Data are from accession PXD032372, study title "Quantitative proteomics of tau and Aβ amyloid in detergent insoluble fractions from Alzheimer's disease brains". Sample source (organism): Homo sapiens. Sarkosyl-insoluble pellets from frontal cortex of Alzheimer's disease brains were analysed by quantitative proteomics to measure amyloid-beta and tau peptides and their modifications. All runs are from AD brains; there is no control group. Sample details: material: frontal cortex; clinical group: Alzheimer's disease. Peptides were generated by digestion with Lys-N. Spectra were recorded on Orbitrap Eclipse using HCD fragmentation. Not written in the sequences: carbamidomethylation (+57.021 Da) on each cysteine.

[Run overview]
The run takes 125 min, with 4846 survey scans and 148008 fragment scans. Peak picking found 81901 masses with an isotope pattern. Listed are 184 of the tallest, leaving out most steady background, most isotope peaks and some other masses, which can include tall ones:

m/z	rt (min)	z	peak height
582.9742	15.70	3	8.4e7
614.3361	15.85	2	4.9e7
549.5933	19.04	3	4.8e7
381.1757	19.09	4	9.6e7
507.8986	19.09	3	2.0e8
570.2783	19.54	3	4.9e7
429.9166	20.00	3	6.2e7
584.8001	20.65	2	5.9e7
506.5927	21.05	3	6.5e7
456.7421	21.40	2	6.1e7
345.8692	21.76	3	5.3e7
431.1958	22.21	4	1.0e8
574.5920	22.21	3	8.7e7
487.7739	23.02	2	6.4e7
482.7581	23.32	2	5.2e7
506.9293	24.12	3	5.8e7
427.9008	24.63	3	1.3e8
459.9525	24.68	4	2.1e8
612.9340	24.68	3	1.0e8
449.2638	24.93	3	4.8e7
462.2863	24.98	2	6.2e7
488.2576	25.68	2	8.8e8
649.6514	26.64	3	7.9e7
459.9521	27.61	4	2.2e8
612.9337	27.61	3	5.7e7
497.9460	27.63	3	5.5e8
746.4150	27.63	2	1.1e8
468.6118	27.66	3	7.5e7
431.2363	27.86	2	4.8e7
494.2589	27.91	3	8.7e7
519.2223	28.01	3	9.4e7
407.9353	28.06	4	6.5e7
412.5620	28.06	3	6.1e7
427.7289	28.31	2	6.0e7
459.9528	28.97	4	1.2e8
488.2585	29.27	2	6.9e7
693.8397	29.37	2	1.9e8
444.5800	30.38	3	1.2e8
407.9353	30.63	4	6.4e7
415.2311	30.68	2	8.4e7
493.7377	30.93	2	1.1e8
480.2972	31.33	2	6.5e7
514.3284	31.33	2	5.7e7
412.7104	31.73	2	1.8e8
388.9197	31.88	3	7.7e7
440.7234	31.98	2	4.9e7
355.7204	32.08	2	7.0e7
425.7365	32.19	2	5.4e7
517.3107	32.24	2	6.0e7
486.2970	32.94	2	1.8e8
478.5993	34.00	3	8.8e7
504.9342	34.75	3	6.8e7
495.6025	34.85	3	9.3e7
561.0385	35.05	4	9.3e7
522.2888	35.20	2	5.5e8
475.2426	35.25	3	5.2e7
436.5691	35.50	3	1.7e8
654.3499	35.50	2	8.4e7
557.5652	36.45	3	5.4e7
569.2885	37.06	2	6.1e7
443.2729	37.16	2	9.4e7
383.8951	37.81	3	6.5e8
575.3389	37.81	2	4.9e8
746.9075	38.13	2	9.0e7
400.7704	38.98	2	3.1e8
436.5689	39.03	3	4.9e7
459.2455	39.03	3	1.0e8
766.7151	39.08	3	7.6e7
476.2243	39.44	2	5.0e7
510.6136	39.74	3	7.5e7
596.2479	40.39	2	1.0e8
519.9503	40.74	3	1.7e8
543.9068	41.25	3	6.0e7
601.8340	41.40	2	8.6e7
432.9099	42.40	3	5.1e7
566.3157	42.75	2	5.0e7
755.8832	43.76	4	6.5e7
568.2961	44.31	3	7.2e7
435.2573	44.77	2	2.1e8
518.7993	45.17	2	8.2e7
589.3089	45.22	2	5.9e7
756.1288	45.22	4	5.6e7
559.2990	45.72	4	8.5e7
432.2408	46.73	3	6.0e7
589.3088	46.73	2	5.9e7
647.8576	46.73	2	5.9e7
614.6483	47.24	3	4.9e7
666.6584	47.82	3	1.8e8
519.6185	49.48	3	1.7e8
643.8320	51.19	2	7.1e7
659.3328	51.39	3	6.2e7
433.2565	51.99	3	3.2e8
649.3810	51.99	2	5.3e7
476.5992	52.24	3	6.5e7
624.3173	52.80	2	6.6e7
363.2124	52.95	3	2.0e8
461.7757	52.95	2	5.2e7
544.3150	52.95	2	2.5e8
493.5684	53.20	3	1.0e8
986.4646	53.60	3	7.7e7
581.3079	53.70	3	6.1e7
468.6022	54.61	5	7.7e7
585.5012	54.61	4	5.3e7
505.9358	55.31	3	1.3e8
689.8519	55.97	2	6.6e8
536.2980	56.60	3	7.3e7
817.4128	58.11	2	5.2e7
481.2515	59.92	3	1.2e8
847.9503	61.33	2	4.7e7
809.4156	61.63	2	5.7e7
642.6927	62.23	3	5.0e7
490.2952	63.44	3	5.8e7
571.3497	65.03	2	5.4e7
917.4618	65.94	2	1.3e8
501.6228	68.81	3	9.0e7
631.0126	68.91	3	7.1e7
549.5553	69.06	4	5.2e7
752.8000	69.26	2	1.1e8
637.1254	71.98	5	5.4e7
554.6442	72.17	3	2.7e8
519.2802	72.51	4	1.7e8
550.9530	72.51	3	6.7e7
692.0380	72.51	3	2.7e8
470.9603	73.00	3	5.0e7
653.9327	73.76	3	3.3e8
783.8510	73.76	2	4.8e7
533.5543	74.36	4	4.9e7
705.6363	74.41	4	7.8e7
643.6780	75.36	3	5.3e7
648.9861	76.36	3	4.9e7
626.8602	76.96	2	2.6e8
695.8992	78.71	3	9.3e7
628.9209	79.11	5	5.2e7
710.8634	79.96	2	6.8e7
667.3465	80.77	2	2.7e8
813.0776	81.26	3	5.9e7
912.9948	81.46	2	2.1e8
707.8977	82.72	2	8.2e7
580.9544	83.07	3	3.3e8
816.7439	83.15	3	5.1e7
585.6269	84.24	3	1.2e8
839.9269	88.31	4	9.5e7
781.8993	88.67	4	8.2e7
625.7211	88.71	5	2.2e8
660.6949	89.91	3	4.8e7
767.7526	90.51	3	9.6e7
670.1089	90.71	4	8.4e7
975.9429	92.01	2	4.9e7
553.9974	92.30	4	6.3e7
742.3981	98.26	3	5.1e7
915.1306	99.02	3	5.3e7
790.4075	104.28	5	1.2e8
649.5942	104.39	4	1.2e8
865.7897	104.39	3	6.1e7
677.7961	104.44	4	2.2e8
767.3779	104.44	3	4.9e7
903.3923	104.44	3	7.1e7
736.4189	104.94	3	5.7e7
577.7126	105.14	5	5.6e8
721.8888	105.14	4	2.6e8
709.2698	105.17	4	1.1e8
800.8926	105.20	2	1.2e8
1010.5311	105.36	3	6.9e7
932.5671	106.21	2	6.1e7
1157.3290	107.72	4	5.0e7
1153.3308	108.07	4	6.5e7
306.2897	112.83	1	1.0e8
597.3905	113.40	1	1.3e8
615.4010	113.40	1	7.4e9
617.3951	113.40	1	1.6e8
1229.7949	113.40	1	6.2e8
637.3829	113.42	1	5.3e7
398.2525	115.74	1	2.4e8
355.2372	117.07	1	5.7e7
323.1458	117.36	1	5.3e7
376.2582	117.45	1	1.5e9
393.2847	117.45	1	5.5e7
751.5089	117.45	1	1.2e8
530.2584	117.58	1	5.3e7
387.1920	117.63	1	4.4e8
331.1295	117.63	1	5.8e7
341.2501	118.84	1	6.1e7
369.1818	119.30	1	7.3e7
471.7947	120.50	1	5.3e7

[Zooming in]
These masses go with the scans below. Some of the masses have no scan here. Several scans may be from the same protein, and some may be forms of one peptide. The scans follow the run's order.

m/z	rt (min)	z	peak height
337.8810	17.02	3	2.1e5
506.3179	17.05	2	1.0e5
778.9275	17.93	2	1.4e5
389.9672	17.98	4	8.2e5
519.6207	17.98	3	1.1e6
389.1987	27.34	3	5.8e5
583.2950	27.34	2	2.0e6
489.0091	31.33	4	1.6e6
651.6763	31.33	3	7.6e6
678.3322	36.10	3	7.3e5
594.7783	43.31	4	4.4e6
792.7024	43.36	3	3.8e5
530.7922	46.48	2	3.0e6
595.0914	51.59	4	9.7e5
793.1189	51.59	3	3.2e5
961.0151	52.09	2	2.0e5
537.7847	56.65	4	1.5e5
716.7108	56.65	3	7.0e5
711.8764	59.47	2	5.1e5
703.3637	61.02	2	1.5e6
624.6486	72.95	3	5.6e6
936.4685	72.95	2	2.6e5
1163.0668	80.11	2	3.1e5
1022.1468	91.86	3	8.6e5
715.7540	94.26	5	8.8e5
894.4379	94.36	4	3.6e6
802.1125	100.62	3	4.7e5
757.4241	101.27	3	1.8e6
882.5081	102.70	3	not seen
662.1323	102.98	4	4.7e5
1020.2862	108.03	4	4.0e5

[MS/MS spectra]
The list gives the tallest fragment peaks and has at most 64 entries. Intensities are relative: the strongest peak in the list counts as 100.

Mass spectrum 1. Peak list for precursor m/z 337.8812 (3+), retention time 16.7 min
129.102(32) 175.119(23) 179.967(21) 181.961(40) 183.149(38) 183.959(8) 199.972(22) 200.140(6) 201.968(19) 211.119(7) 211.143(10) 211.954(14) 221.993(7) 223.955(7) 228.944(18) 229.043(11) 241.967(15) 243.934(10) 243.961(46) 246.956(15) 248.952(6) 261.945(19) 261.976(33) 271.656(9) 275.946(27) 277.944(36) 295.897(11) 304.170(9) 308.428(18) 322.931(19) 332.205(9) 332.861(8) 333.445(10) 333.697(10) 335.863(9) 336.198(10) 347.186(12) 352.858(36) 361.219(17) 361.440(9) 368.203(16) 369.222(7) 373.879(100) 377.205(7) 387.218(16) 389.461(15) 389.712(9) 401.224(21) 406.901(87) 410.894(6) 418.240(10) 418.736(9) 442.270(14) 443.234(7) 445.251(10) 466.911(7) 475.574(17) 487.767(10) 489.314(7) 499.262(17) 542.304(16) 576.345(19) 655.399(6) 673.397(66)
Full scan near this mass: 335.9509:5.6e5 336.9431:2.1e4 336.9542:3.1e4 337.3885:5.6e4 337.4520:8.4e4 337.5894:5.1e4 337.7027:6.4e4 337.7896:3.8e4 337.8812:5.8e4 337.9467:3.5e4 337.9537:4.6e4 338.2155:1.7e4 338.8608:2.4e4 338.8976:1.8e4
Matches:
#1 KPLPSKSVR	0.85
#2 KPLPSKRVS	0.05
The fragments do not clearly separate these candidates.
From: Microtubule-associated protein 1B (MAP1B, P46821)
Peak labels, assuming the first: 673.397 y6, 175.119 y1, 576.345 y5, 361.219 y3, 442.270 y8^2, 332.205 parent-NH3^3, 489.314 y4

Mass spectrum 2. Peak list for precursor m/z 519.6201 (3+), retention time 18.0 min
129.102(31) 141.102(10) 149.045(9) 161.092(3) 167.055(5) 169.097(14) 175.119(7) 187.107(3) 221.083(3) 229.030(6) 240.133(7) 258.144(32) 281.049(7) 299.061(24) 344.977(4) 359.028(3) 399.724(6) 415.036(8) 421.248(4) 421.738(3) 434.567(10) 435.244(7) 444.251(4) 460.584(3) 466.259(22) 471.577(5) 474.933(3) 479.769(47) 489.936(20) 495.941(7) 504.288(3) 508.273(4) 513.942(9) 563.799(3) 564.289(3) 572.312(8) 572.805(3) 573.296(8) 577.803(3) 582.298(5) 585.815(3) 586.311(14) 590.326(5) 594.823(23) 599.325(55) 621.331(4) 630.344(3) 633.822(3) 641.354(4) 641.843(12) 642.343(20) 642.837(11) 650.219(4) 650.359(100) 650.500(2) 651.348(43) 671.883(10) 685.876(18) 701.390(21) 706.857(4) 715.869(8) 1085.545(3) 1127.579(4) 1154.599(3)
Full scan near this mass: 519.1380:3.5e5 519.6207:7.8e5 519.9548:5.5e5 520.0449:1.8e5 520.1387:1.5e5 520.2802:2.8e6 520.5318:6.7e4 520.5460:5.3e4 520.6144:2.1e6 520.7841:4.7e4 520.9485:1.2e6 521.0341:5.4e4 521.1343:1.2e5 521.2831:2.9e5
Matches:
#1 KQRADSRESLKPAA	0.90
From: Microtubule-associated protein 1B (MAP1B, P46821)
Peak labels: 650.359 b11^2, 599.325 b5, 479.769 y9^2, 258.144 y3, 642.343 y12-NH3^2, 586.311 b10^2, 169.097 int. PA, 641.843 b11-NH3^2, 141.102 int. PA-CO, 513.942 parent-NH3^3, 240.133 b2-NH3, 582.298 b5-NH3, 641.354 b11-H2O^2, 563.799 y11-H2O^2, 577.803 b10-NH3^2, 564.289 y11-NH3^2, 161.092 y2, 572.805 y11^2, 1154.599 b10-NH3

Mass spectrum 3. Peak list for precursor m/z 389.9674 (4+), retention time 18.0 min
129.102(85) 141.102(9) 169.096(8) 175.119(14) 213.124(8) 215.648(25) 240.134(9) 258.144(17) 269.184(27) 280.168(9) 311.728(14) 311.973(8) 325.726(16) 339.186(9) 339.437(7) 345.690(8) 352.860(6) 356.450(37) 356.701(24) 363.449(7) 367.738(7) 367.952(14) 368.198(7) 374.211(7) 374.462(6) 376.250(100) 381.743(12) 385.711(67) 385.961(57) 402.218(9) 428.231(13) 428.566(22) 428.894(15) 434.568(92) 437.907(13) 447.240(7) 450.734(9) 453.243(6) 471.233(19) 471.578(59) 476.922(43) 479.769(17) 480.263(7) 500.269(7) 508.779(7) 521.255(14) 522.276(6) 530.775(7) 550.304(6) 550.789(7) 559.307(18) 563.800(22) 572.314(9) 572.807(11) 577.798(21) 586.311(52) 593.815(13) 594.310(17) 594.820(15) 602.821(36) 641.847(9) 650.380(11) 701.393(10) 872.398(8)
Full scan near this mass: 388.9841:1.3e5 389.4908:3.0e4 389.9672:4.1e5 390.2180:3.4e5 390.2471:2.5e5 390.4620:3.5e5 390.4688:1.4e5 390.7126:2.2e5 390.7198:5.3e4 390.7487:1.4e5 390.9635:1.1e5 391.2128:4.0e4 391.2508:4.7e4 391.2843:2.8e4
The same neutral mass as scan 2, at another charge and at about the same time. The peaks in common include that scan's b10^2, y3 and y9^2.
Matches:
#1 KQRADSRESLKPAA	0.90
From: Microtubule-associated protein 1B (MAP1B, P46821)
Peak labels: 385.711 parent-NH3^4, 385.961 parent-NH3^4+i, 586.311 b10^2, 476.922 y13^3, 563.800 y11-H2O^2, 577.798 b10-NH3^2, 471.233 int. QRAD, 479.769 y9^2, 258.144 y3, 521.255 b9-NH3^2, 240.134 b2-NH3, 641.847 b11-NH3^2

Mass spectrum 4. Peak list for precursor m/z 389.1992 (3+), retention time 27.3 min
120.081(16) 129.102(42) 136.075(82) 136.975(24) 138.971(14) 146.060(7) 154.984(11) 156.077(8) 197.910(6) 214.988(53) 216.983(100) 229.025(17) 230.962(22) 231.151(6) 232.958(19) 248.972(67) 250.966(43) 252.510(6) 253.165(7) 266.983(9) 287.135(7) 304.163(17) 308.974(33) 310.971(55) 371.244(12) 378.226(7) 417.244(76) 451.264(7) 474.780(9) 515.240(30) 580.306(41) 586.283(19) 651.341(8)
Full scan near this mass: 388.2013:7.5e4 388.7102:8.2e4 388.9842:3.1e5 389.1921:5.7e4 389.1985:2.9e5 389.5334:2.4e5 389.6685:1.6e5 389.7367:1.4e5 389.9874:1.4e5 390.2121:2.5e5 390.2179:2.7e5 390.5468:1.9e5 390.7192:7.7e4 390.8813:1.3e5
Matches:
#1 KAEADAYIRE	0.90
From: Microtubule-associated protein 1B (MAP1B, P46821)
Peak labels: 136.075 Imm-Y, 417.244 y3, 580.306 y4, 515.240 b5, 586.283 b6, 304.163 y2, 651.341 y5, 287.135 y2-NH3

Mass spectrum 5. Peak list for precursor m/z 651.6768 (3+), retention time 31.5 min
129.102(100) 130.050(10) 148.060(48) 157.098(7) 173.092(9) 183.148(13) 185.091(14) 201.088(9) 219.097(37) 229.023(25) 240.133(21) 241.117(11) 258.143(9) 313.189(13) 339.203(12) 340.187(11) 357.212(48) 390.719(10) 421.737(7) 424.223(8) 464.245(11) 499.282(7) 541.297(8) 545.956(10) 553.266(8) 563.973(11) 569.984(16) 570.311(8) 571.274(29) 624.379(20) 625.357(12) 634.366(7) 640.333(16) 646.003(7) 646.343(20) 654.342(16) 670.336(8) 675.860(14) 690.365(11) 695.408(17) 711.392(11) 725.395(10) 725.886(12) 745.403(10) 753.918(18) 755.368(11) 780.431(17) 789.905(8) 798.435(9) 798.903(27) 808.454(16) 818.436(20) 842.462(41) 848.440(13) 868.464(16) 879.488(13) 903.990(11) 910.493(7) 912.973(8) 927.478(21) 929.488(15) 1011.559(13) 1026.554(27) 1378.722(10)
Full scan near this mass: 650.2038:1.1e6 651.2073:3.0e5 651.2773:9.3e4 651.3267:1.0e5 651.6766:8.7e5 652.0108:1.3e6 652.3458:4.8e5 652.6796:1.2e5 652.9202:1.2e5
Matches:
#1 KEVPSKEEPSPVKAEVAE	0.99
From: Microtubule-associated protein 1B (MAP1B, P46821)
Peak labels: 357.212 b3, 148.060 y1, 842.462 y8, 219.097 y2, 571.274 int. PSKEE, 798.903 y15^2, 1026.554 y10, 927.478 b8, 240.133 b2-H2O, 818.436 b15^2, 646.343 y6, 753.918 b14^2, 780.431 b7-H2O, 654.342 b12^2, 929.488 y9, 185.091 int. PS, 848.440 y16^2, 313.189 int. PSK, 339.203 b3-H2O, 241.117 b2-NH3, 464.245 b8^2, 340.187 b3-NH3, 745.403 y7, 130.050 y1-H2O, 390.719 b7-H2O^2, 798.435 b7, 258.143 b2, 201.088 y2-H2O, 789.905 y15-H2O^2, 541.297 b5, 912.973 y17^2, 646.003 parent-NH3^3, 421.737 y8^2, 157.098 int. PS-CO

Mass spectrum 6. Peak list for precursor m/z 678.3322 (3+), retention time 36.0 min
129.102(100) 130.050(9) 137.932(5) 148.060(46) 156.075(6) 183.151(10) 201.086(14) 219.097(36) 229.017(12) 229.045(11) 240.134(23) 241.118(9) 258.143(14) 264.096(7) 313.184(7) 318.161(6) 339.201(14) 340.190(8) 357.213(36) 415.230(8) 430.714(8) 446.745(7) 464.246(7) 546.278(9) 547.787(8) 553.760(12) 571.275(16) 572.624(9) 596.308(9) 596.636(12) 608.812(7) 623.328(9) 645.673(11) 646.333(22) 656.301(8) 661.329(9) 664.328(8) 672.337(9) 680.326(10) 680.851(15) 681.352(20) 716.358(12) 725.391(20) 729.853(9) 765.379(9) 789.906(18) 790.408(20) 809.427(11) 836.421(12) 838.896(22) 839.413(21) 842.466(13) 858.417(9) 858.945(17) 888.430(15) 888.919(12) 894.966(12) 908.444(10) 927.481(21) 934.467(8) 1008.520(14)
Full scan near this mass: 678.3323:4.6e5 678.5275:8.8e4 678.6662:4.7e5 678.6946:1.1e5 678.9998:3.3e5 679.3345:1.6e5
Compared with scan 5, the neutral mass is about 79.97 Da heavier. Shared peaks include scan 5's b2, b3, b8, b8^2, y1, y2, y6 and y8. Shifted by that mass, divided by the ion's charge: scan 5's b15^2 to 858.417, y15^2 to 838.896, y16^2 to 888.430.
Matches:
#1 KEVPSKEEPS(ph)PVKAEVAE	0.90
From: Microtubule-associated protein 1B (MAP1B, P46821)
Peak labels: 148.060 y1, 219.097 y2, 357.213 b3, 240.134 b2-H2O, 838.896 y15^2, 646.333 y6, 927.481 b8, 790.408 y15-H3PO4^2+i, 789.906 y15-H3PO4^2, 858.945 b16-H3PO4^2, 571.275 int. PSKEE, 888.430 y16^2, 201.086 y2-H2O, 258.143 b2, 1008.520 y10-H3PO4, 339.201 b3-H2O, 842.466 y8, 553.760 y10^2, 809.427 b15-H3PO4^2, 645.673 parent-H3PO4^3, 130.050 y1-H2O, 672.337 parent-H2O^3, 241.118 b2-NH3, 858.417 b15^2, 340.190 b3-NH3, 934.467 b17-H2O^2, 464.246 b8^2, 318.161 y3

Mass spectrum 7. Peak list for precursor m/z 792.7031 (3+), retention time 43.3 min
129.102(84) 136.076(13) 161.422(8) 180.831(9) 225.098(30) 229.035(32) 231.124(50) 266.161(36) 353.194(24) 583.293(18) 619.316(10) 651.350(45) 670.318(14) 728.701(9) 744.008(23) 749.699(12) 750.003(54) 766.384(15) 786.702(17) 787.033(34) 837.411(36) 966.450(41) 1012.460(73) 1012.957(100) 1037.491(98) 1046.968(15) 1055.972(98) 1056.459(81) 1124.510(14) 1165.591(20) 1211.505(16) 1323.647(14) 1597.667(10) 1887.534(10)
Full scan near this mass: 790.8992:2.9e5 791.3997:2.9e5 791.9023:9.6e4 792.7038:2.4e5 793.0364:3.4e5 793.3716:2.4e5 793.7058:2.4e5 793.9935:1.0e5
Matches:
#1 KHSPTEDEESAKAEADAYIRE	0.99
From: Microtubule-associated protein 1B (MAP1B, P46821)
Peak labels: 1012.957 y18^2+i, 1037.491 y9, 1055.972 y19^2, 1012.460 y18^2, 750.003 y20^3, 651.350 y5, 966.450 y8, 837.411 y7, 266.161 b2, 787.033 parent-NH3^3, 225.098 int. HS, 353.194 b3, 1165.591 y10, 583.293 y10^2, 786.702 parent-H2O^3, 1211.505 b11, 1046.968 y19-H2O^2, 766.384 y6, 1124.510 y20^2, 1323.647 y12, 670.318 b12^2, 136.076 Imm-Y

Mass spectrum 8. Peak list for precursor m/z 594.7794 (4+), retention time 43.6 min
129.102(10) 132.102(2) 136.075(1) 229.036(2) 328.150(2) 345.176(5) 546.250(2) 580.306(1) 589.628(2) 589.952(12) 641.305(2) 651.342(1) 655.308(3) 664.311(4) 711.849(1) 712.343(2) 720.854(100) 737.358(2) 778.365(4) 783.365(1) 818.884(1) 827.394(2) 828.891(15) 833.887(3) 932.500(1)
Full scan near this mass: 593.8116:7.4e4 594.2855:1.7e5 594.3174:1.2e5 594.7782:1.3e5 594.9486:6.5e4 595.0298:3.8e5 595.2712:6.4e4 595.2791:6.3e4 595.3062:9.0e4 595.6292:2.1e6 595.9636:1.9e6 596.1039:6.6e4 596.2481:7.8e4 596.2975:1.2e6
Matches:
#1 KHSPTEDEESAKAEADAYIRE	0.60
From: Microtubule-associated protein 1B (MAP1B, P46821), if the peptide is right
Peak labels: 580.306 y4, 651.342 y5, 136.075 Imm-Y

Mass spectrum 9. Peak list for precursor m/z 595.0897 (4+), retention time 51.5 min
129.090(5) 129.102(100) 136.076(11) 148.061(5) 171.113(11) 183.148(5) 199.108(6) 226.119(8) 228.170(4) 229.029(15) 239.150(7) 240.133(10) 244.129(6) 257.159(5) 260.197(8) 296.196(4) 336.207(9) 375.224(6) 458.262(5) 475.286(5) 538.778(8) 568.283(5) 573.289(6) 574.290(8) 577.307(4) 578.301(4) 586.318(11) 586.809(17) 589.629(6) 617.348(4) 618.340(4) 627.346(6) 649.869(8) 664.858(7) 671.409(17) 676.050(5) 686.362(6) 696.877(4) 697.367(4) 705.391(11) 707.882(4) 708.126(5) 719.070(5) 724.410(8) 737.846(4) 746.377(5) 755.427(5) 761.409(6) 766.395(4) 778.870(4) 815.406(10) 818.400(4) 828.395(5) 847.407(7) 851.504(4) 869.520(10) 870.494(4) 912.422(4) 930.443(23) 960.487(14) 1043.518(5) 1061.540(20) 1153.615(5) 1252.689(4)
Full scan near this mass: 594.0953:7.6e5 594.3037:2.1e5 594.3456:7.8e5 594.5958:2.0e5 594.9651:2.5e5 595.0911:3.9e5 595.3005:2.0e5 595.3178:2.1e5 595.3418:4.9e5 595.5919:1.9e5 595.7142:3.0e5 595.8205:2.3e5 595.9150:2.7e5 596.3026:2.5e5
Matches:
#1 KQPLATQKDLTGQVPTPVVKQT	0.90
From: Microtubule-associated protein 1B (MAP1B, P46821)
Peak labels: 671.409 y6, 705.391 b13^2, 869.520 y8, 240.133 b2-NH3, 336.207 y6^2, 239.150 b2-H2O, 375.224 b10^3, 755.427 y7-NH3, 257.159 b2, 475.286 y4, 458.262 y4-NH3, 696.877 b13-NH3^2, 851.504 y8-H2O
Looks chimeric with: KTIDDLEDKL/2 at m/z 595.32, with 260.197 y2, 573.289 b5, 617.348 y5, 847.407 y7, 930.443 b8, 960.487 y8, 1061.540 y9

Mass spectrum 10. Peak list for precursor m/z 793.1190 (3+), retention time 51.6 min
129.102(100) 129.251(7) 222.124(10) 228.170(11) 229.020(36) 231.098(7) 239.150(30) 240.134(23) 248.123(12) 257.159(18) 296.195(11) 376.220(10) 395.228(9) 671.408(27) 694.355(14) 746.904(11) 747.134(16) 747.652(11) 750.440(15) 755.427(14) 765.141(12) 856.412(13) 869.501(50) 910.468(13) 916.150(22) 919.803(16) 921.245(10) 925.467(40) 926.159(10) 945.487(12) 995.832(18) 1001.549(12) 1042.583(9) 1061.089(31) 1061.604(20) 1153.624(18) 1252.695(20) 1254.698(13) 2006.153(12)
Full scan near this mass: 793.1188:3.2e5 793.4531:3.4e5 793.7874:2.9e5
The same neutral mass as scan 9, in a different charge state and at about the same time. Recurring here: scan 9's b2, y6 and y8.
Matches:
#1 KQPLATQKDLTGQVPTPVVKQT	0.90
From: Microtubule-associated protein 1B (MAP1B, P46821)
Peak labels: 869.501 y8, 1061.089 y20^2, 239.150 b2-H2O, 671.408 y6, 240.134 b2-NH3, 257.159 b2, 755.427 y7-NH3, 1254.698 y12, 248.123 y2, 1001.549 b19^2, 2006.153 y19-H2O, 296.195 int. PVV, 376.220 y3, 395.228 int. VPTP, 231.098 y2-NH3

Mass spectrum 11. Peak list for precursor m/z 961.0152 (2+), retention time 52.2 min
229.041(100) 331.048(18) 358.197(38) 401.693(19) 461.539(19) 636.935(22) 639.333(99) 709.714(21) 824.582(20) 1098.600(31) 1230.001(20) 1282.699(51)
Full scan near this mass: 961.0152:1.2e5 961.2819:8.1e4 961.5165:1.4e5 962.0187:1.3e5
Matches:
#1 KVSPSKSPSLSPSPPSPLE	0.60
From: Microtubule-associated protein 1B (MAP1B, P46821), if the peptide is right
Peak labels: 639.333 y6, 1282.699 b13, 358.197 y3, 1098.600 b11

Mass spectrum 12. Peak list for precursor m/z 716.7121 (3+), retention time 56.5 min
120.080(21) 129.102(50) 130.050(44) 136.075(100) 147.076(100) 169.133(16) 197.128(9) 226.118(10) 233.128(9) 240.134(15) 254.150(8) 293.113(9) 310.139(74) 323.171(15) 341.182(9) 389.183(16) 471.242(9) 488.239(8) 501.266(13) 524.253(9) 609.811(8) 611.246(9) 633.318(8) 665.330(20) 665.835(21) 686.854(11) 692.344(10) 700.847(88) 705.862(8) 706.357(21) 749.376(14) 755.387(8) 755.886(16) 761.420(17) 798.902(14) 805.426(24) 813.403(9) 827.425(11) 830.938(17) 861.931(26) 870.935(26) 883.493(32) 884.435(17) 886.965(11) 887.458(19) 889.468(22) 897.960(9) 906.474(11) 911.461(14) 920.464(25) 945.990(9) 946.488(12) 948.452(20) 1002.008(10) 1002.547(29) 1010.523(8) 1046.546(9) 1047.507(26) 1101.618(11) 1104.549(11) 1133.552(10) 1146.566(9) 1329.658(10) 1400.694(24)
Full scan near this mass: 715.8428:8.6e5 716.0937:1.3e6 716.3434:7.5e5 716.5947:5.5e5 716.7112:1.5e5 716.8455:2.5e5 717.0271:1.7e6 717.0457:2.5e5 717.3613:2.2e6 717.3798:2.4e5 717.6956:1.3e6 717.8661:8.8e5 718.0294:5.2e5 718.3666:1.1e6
Matches:
#1 KETEPVEAYVIQKEREVT	0.99
From: Microtubule-associated protein 1B (MAP1B, P46821)
Peak labels: 136.075 Imm-Y, 1002.547 y8, 1047.507 b9, 889.468 y7, 761.420 y6, 830.938 y14^2, 884.435 b8, 240.134 b2-H2O, 946.488 y16^2+i, 1101.618 y9, 886.965 y15-NH3^2, 1002.008 y17-NH3^2, 1146.566 b10, 524.253 b9^2, 341.182 b3-H2O, 813.403 b7, 945.990 y16^2, 633.318 y5, 1010.523 y17^2, 488.239 b4
Looks chimeric with: KESGRFQDVGPQAPVGSVYQ/3 at m/z 717.03, with 147.076 y1, 310.139 y2, 948.452 b8, 1104.549 b10, 1329.658 b12, 1400.694 b13

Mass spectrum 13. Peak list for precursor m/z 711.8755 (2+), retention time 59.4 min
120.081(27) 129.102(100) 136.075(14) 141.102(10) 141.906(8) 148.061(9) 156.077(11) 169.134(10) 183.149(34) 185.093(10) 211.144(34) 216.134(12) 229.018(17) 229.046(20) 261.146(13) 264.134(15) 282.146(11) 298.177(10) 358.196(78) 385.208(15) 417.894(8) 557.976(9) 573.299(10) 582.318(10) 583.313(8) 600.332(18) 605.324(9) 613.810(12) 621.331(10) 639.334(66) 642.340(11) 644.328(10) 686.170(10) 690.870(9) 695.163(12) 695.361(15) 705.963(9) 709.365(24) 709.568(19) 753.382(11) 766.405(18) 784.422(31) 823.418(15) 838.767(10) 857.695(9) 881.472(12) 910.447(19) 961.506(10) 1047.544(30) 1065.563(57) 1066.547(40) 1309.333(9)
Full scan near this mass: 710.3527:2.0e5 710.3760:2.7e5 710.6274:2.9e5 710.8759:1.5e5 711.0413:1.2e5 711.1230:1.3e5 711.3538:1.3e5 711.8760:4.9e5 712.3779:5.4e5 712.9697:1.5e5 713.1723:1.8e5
Matches:
#1 KSPSLSPSPPSPLE	0.99
From: Microtubule-associated protein 1B (MAP1B, P46821)
Peak labels: 358.196 y3, 639.334 y6, 1065.563 b11, 211.144 int. PL, 183.149 int. PL-CO, 784.422 b8, 1047.544 b11-H2O, 910.447 y9, 766.405 b8-H2O, 600.332 b6, 385.208 int. SPSL, 264.134 int. PSP-H2O, 823.418 y8, 261.146 y2, 216.134 b2, 881.472 b9, 282.146 int. PSP, 621.331 y6-H2O, 185.093 int. SP, 961.506 b10-NH3, 298.177 int. PSL, 582.318 b6-H2O, 573.299 b12-NH3^2, 148.061 y1, 583.313 b6-NH3

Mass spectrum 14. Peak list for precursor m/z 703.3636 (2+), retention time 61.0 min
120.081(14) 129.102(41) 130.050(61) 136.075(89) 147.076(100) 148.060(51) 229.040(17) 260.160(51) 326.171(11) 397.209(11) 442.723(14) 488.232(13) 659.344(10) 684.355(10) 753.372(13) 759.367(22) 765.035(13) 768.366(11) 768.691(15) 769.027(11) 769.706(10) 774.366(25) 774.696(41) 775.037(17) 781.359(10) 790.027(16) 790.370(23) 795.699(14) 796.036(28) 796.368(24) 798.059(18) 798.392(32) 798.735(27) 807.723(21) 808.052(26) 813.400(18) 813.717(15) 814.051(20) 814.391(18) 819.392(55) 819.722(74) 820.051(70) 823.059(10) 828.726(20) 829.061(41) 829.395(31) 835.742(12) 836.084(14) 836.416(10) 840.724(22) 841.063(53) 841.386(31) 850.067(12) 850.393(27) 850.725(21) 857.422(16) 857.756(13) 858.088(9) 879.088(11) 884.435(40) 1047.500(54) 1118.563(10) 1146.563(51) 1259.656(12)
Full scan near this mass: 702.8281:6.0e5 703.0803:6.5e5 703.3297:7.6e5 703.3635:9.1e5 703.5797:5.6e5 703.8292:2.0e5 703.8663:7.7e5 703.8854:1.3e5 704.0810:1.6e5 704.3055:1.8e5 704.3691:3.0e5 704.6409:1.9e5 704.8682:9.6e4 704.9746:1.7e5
Against scan 12, the neutral mass is about 742.40 Da lighter. Shared peaks include that scan's b4, b7, b8, b9 and b10.
Matches:
#1 KETEPVEAYVIQ	0.99
From: Microtubule-associated protein 1B (MAP1B, P46821)
Peak labels: 147.076 y1, 136.075 Imm-Y, 130.050 y1-NH3, 1047.500 b9, 260.160 y2, 1146.563 b10, 884.435 b8, 796.368 b7-NH3, 813.400 b7, 442.723 b8^2, 488.232 b4, 1259.656 b11, 397.209 int. PVEA, 326.171 int. EPV, 684.355 b6, 659.344 int. PVEAYV

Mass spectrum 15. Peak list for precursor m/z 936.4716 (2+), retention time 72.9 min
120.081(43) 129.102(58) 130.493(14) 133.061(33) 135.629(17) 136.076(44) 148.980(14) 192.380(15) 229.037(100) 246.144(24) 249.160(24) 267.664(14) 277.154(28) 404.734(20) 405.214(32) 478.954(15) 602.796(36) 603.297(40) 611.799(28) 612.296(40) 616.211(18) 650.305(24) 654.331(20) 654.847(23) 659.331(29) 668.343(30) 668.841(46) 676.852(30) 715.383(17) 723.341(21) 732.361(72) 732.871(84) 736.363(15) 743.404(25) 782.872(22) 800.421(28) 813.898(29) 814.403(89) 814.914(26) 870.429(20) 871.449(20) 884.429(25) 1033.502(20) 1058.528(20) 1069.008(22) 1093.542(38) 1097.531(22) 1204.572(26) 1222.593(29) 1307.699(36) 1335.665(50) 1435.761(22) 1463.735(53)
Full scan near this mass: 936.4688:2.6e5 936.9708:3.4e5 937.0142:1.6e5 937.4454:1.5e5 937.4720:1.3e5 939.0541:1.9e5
Matches:
#1 KRSIEEACFTLQYLN	0.90
From: Microtubule-associated protein 1B (MAP1B, P46821)
Peak labels: 732.361 b12^2, 1463.735 b12, 1335.665 b11, 668.841 b11^2+i, 136.076 Imm-Y, 120.081 Imm-F, 603.297 b10-H2O^2+i, 612.296 b10^2+i, 602.796 b10-H2O^2, 133.061 y1, 405.214 int. LQY, 668.343 b11^2, 813.898 b13^2, 659.331 b11-H2O^2, 1222.593 b10, 611.799 b10^2, 1204.572 b10-H2O, 743.404 b6, 246.144 y2, 870.429 b14^2

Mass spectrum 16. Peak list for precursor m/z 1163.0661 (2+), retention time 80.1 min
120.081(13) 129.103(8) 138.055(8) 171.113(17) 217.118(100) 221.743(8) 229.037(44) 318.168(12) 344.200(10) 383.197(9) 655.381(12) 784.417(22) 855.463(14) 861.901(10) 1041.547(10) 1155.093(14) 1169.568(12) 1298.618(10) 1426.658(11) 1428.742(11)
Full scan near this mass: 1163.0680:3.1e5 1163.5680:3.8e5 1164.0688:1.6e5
Matches:
#1 AVVDKAAEAGGAEEQYGFLTTPT	0.90
From: Microtubule-associated protein 1B (MAP1B, P46821)
Peak labels: 217.118 y2, 784.417 b8, 171.113 b2, 855.463 b9, 120.081 Imm-F, 1169.568 b13, 655.381 b7, 318.168 y3, 1426.658 b15, 1298.618 b14

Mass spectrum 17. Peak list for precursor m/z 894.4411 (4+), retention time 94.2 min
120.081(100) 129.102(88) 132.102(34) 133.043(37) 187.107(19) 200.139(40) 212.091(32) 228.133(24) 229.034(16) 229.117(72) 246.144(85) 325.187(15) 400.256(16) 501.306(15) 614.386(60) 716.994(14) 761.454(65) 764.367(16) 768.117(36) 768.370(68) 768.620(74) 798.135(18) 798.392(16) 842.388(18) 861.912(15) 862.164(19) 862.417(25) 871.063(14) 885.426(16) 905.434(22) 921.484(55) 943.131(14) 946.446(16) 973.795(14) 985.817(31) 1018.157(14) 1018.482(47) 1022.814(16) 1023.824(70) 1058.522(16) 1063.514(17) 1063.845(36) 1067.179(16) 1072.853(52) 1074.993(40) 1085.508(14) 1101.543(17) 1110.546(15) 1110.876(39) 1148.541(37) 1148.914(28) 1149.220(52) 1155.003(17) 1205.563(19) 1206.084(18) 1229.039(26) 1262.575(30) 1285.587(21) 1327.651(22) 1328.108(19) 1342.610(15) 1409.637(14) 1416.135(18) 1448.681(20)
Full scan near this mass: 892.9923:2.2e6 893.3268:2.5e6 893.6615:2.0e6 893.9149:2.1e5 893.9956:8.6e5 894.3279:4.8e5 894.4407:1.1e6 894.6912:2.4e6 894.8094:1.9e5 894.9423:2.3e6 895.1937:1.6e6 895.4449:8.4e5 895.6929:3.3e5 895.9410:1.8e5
Matches:
#1 KASLTLFCPEEGDWKNSNLDRHNLQDFINI	0.90
From: Microtubule-associated protein 1B (MAP1B, P46821)
Peak labels: 120.081 Imm-F, 246.144 y2, 229.117 y2-NH3, 1023.824 b26^3, 761.454 b7, 614.386 b6, 921.484 b8, 1072.853 b27^3, 200.139 b2, 1110.876 b28^3+i, 133.043 Imm-C(cam), 1148.541 b29^3, 132.102 y1, 862.417 y29^4, 228.133 y2-H2O, 1327.651 y22^2, 1448.681 b13, 1205.563 y20-H2O^2, 1206.084 y20-NH3^2, 400.256 b4, 885.426 y22^3, 1110.546 b28^3, 501.306 b5

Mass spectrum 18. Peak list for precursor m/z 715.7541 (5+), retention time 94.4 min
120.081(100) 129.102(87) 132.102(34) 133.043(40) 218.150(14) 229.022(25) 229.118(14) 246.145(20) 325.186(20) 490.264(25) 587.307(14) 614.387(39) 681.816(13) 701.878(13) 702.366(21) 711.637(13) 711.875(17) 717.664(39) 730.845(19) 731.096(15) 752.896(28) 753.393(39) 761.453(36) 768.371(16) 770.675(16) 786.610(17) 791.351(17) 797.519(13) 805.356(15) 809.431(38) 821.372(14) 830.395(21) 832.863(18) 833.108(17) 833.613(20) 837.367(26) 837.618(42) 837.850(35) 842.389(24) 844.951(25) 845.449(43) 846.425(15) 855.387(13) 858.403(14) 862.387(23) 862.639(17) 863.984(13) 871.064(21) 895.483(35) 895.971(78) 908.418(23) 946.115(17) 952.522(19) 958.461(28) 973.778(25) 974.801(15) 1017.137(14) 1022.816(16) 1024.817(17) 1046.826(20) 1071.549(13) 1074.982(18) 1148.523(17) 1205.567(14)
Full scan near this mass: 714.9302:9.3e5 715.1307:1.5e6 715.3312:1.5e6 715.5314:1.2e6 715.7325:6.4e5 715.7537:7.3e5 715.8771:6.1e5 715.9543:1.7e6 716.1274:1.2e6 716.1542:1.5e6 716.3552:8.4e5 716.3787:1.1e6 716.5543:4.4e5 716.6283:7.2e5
Same neutral mass as scan 17, at another charge and at about the same time. The peaks in common include that scan's b6, b7, y1 and y2.
Matches:
#1 KASLTLFCPEEGDWKNSNLDRHNLQDFINI	0.60
From: Microtubule-associated protein 1B (MAP1B, P46821), if the peptide is right
Peak labels: 120.081 Imm-F, 845.449 y7-NH3, 133.043 Imm-C(cam), 614.387 b6, 761.453 b7, 132.102 y1, 246.145 y2, 229.118 y2-NH3, 1205.567 y20-H2O^2

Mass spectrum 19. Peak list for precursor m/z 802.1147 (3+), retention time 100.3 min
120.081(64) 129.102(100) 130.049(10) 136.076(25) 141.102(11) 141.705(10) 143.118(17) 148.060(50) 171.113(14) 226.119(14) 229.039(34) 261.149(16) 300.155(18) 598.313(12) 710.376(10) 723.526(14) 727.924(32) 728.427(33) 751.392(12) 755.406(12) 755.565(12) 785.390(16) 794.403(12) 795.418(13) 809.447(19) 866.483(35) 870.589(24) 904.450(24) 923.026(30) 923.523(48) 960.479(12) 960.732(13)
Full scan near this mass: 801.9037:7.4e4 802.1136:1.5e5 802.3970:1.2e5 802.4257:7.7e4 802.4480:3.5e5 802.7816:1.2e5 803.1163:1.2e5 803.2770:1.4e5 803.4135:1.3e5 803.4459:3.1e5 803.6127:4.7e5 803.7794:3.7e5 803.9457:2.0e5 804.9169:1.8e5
Matches:
#1 KIIRVLFPGNSTQYNILEGLE	0.90
From: Microtubule-associated protein 1B (MAP1B, P46821)
Peak labels: 120.081 Imm-F, 148.060 y1, 923.523 b16^2+i, 866.483 b15^2, 728.427 b13^2+i, 727.924 b13^2, 923.026 b16^2, 136.076 Imm-Y, 870.589 b7, 809.447 b14^2, 300.155 y3-H2O, 143.118 int. GL-CO, 261.149 y2, 723.526 b6, 171.113 int. GL, 130.049 y1-H2O

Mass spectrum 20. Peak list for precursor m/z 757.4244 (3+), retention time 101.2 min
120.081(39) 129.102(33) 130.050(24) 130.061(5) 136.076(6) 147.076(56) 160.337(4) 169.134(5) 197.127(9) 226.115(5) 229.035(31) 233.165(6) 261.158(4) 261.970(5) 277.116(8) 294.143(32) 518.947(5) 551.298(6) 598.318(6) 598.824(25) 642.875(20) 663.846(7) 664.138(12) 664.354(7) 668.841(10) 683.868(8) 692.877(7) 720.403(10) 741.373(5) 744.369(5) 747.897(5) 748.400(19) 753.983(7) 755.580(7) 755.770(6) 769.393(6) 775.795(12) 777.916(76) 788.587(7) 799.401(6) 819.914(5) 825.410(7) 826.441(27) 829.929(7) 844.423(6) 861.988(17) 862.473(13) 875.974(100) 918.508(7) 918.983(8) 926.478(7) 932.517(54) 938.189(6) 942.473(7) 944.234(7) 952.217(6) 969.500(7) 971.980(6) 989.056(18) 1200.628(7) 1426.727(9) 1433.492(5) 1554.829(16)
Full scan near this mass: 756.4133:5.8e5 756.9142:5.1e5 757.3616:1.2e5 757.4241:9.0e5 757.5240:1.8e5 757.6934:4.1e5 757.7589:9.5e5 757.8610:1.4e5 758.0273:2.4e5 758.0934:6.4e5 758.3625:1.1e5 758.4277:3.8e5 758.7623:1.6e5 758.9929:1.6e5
Matches:
#1 KPEPLFRSVGNTIDPVILFQ	0.90
From: Microtubule-associated protein 1B (MAP1B, P46821)
Peak labels: 875.974 b16^2, 777.916 b14^2, 147.076 y1, 932.517 b17^2, 120.081 Imm-F, 294.143 y2, 826.441 b15^2, 130.050 y1-NH3, 989.056 b18^2, 1554.829 b14, 720.403 b13^2, 197.127 int. PV, 277.116 y2-NH3, 233.165 int. LF-CO, 769.393 b14-NH3^2, 169.134 int. PV-CO, 261.158 int. LF

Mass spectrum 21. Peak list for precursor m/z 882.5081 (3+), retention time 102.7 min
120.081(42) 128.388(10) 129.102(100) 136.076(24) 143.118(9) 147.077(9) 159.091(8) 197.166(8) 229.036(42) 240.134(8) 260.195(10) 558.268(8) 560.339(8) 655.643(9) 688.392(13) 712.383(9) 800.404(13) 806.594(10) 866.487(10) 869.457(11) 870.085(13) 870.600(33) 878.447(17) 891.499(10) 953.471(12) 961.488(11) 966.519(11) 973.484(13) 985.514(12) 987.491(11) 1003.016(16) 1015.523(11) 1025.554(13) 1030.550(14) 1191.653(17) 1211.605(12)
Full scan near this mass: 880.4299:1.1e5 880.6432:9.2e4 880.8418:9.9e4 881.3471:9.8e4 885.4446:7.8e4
Matches:
#1 KIIRVLFPGNSTQYNILEGLEKL	0.60
From: Microtubule-associated protein 1B (MAP1B, P46821), if the peptide is right
Peak labels: 120.081 Imm-F, 870.600 b7, 136.076 Imm-Y, 1191.653 y10, 688.392 y6, 260.195 y2, 866.487 b15^2

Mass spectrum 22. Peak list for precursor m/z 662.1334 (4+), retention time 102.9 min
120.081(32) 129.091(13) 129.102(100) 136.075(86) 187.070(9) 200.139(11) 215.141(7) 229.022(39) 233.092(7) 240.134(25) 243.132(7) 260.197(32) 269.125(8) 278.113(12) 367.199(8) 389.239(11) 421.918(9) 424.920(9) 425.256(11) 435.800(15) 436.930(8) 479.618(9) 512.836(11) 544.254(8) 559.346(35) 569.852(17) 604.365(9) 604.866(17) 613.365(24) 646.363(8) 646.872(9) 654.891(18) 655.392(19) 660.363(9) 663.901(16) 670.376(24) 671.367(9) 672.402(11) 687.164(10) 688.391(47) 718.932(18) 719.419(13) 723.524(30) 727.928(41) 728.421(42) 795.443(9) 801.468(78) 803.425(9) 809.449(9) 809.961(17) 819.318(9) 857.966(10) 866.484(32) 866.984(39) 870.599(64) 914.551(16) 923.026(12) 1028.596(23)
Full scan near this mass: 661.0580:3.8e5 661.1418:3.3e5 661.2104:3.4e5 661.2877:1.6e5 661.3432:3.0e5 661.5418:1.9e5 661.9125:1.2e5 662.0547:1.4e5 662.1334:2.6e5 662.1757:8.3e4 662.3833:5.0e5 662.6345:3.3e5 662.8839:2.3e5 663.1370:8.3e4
Relative to scan 19, the neutral mass is about 241.18 Da heavier. The peaks in common include that scan's b6, b7, b13^2, b14^2, b15^2 and b16^2. Shifted by that mass: that scan's y1 to 389.239 (y3 here).
Matches:
#1 KIIRVLFPGNSTQYNILEGLEKL	0.99
From: Microtubule-associated protein 1B (MAP1B, P46821)
Peak labels: 136.075 Imm-Y, 801.468 y7, 870.599 b7, 688.391 y6, 727.928 b13^2, 866.984 b15^2+i, 559.346 y5, 260.197 y2, 120.081 Imm-F, 866.484 b15^2, 723.524 b6, 613.365 b11^2, 670.376 y6-H2O, 1028.596 y9, 655.392 b12-NH3^2, 654.891 b12-H2O^2, 718.932 b13-H2O^2, 604.866 b11-NH3^2, 569.852 b10^2, 663.901 b12^2, 914.551 y8, 435.800 b7^2, 719.419 b13-NH3^2, 278.113 int. YN, 923.026 b16^2, 512.836 b9^2, 389.239 y3, 857.966 b15-NH3^2, 809.449 b14^2, 671.367 y6-NH3, 660.363 y11^2, 187.070 int. EG, 604.365 b11-H2O^2, 269.125 int. PGN, 243.132 int. LE

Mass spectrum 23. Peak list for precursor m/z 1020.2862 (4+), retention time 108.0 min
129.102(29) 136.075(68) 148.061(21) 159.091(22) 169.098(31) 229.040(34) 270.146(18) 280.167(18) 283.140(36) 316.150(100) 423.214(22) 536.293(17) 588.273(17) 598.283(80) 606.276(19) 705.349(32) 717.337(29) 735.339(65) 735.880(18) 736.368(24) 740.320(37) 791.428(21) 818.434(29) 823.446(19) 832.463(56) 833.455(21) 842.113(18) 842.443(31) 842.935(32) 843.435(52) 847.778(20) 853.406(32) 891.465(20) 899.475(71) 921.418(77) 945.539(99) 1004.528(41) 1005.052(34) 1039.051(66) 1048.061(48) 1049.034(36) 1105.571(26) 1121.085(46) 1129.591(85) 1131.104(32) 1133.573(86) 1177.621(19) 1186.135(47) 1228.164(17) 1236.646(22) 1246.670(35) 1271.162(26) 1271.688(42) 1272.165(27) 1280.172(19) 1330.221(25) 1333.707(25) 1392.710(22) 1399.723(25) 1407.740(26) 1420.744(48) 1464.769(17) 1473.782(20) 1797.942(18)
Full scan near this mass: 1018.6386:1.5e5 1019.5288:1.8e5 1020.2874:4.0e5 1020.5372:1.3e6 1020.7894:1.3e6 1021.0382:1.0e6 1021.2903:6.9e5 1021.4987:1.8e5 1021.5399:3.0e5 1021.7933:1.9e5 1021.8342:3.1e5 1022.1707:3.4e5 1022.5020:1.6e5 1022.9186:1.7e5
Matches:
#1 KDKAEFILPNGQEVDLPISYLTSVSSLIVWHPANPAE	0.99
From: Microtubule-associated protein 1B (MAP1B, P46821)
Peak labels: 316.150 y3, 945.539 b8, 1133.573 y10, 1129.591 b20^2, 598.283 y6, 921.418 y8, 899.475 b16^2, 136.075 Imm-Y, 1039.051 b19-H2O^2, 735.339 y7, 832.463 b7, 843.435 b15^2+i, 1048.061 b19^2, 1420.744 y13, 1186.135 b21^2, 1121.085 b20-NH3^2, 1004.528 b18^2, 283.140 int. PAN, 1246.670 y11, 842.935 b15^2, 169.098 int. PA, 717.337 y7-H2O, 1271.162 b23-H2O^2, 1407.740 b26-H2O^2, 1333.707 y12, 423.214 int. VWH, 159.091 Imm-W, 1236.646 b22^2, 148.061 y1, 1280.172 b23^2, 1177.621 b21-NH3^2, 735.880 b13^2, 1797.942 b16, 1464.769 b27-NH3^2, 1228.164 b22-NH3^2

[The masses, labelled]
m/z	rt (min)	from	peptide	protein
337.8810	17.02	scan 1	KPLPSKSVR	MAP1B
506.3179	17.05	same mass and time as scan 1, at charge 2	KPLPSKSVR	MAP1B
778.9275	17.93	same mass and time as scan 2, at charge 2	KQRADSRESLKPAA	MAP1B
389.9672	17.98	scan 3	KQRADSRESLKPAA	MAP1B
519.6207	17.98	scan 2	KQRADSRESLKPAA	MAP1B
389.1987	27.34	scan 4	KAEADAYIRE	MAP1B
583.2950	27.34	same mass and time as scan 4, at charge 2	KAEADAYIRE	MAP1B
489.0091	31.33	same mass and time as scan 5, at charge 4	KEVPSKEEPSPVKAEVAE	MAP1B
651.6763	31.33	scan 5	KEVPSKEEPSPVKAEVAE	MAP1B
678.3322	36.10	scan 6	KEVPSKEEPS(ph)PVKAEVAE	MAP1B
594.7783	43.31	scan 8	KHSPTEDEESAKAEADAYIRE (uncertain)	MAP1B, if the peptide is right
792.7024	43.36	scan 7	KHSPTEDEESAKAEADAYIRE	MAP1B
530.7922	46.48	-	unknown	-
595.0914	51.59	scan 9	KQPLATQKDLTGQVPTPVVKQT	MAP1B
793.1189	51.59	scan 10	KQPLATQKDLTGQVPTPVVKQT	MAP1B
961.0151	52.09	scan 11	KVSPSKSPSLSPSPPSPLE (uncertain)	MAP1B, if the peptide is right
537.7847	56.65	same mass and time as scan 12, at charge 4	KETEPVEAYVIQKEREVT	MAP1B
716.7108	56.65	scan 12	KETEPVEAYVIQKEREVT	MAP1B
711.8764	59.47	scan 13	KSPSLSPSPPSPLE	MAP1B
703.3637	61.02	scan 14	KETEPVEAYVIQ	MAP1B
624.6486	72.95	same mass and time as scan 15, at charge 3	KRSIEEACFTLQYLN	MAP1B
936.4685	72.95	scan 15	KRSIEEACFTLQYLN	MAP1B
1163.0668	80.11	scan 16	AVVDKAAEAGGAEEQYGFLTTPT	MAP1B
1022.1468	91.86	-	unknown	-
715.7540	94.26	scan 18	KASLTLFCPEEGDWKNSNLDRHNLQDFINI (uncertain)	MAP1B, if the peptide is right
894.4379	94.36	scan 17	KASLTLFCPEEGDWKNSNLDRHNLQDFINI	MAP1B
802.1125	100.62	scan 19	KIIRVLFPGNSTQYNILEGLE	MAP1B
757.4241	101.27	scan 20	KPEPLFRSVGNTIDPVILFQ	MAP1B
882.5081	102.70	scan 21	KIIRVLFPGNSTQYNILEGLEKL (uncertain)	MAP1B, if the peptide is right
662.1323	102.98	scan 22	KIIRVLFPGNSTQYNILEGLEKL	MAP1B
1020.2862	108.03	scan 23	KDKAEFILPNGQEVDLPISYLTSVSSLIVWHPANPAE	MAP1B

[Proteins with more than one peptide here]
- Scans 1, 2, 3, 4, 5, 6, 7, 9, 10, 12, 13, 14, 15, 16, 17, 19, 20, 22 and 23: 16 peptides of Microtubule-associated protein 1B (MAP1B, P46821). These scans cover residues 183-212, 375-389, 394-413, 446-505, 512-533, 536-558, 605-622, 868-885, 968-988, 1047-1069 and 1255-1268 of its 2468 residues. Scans 8, 11, 18 and 21 may belong here too.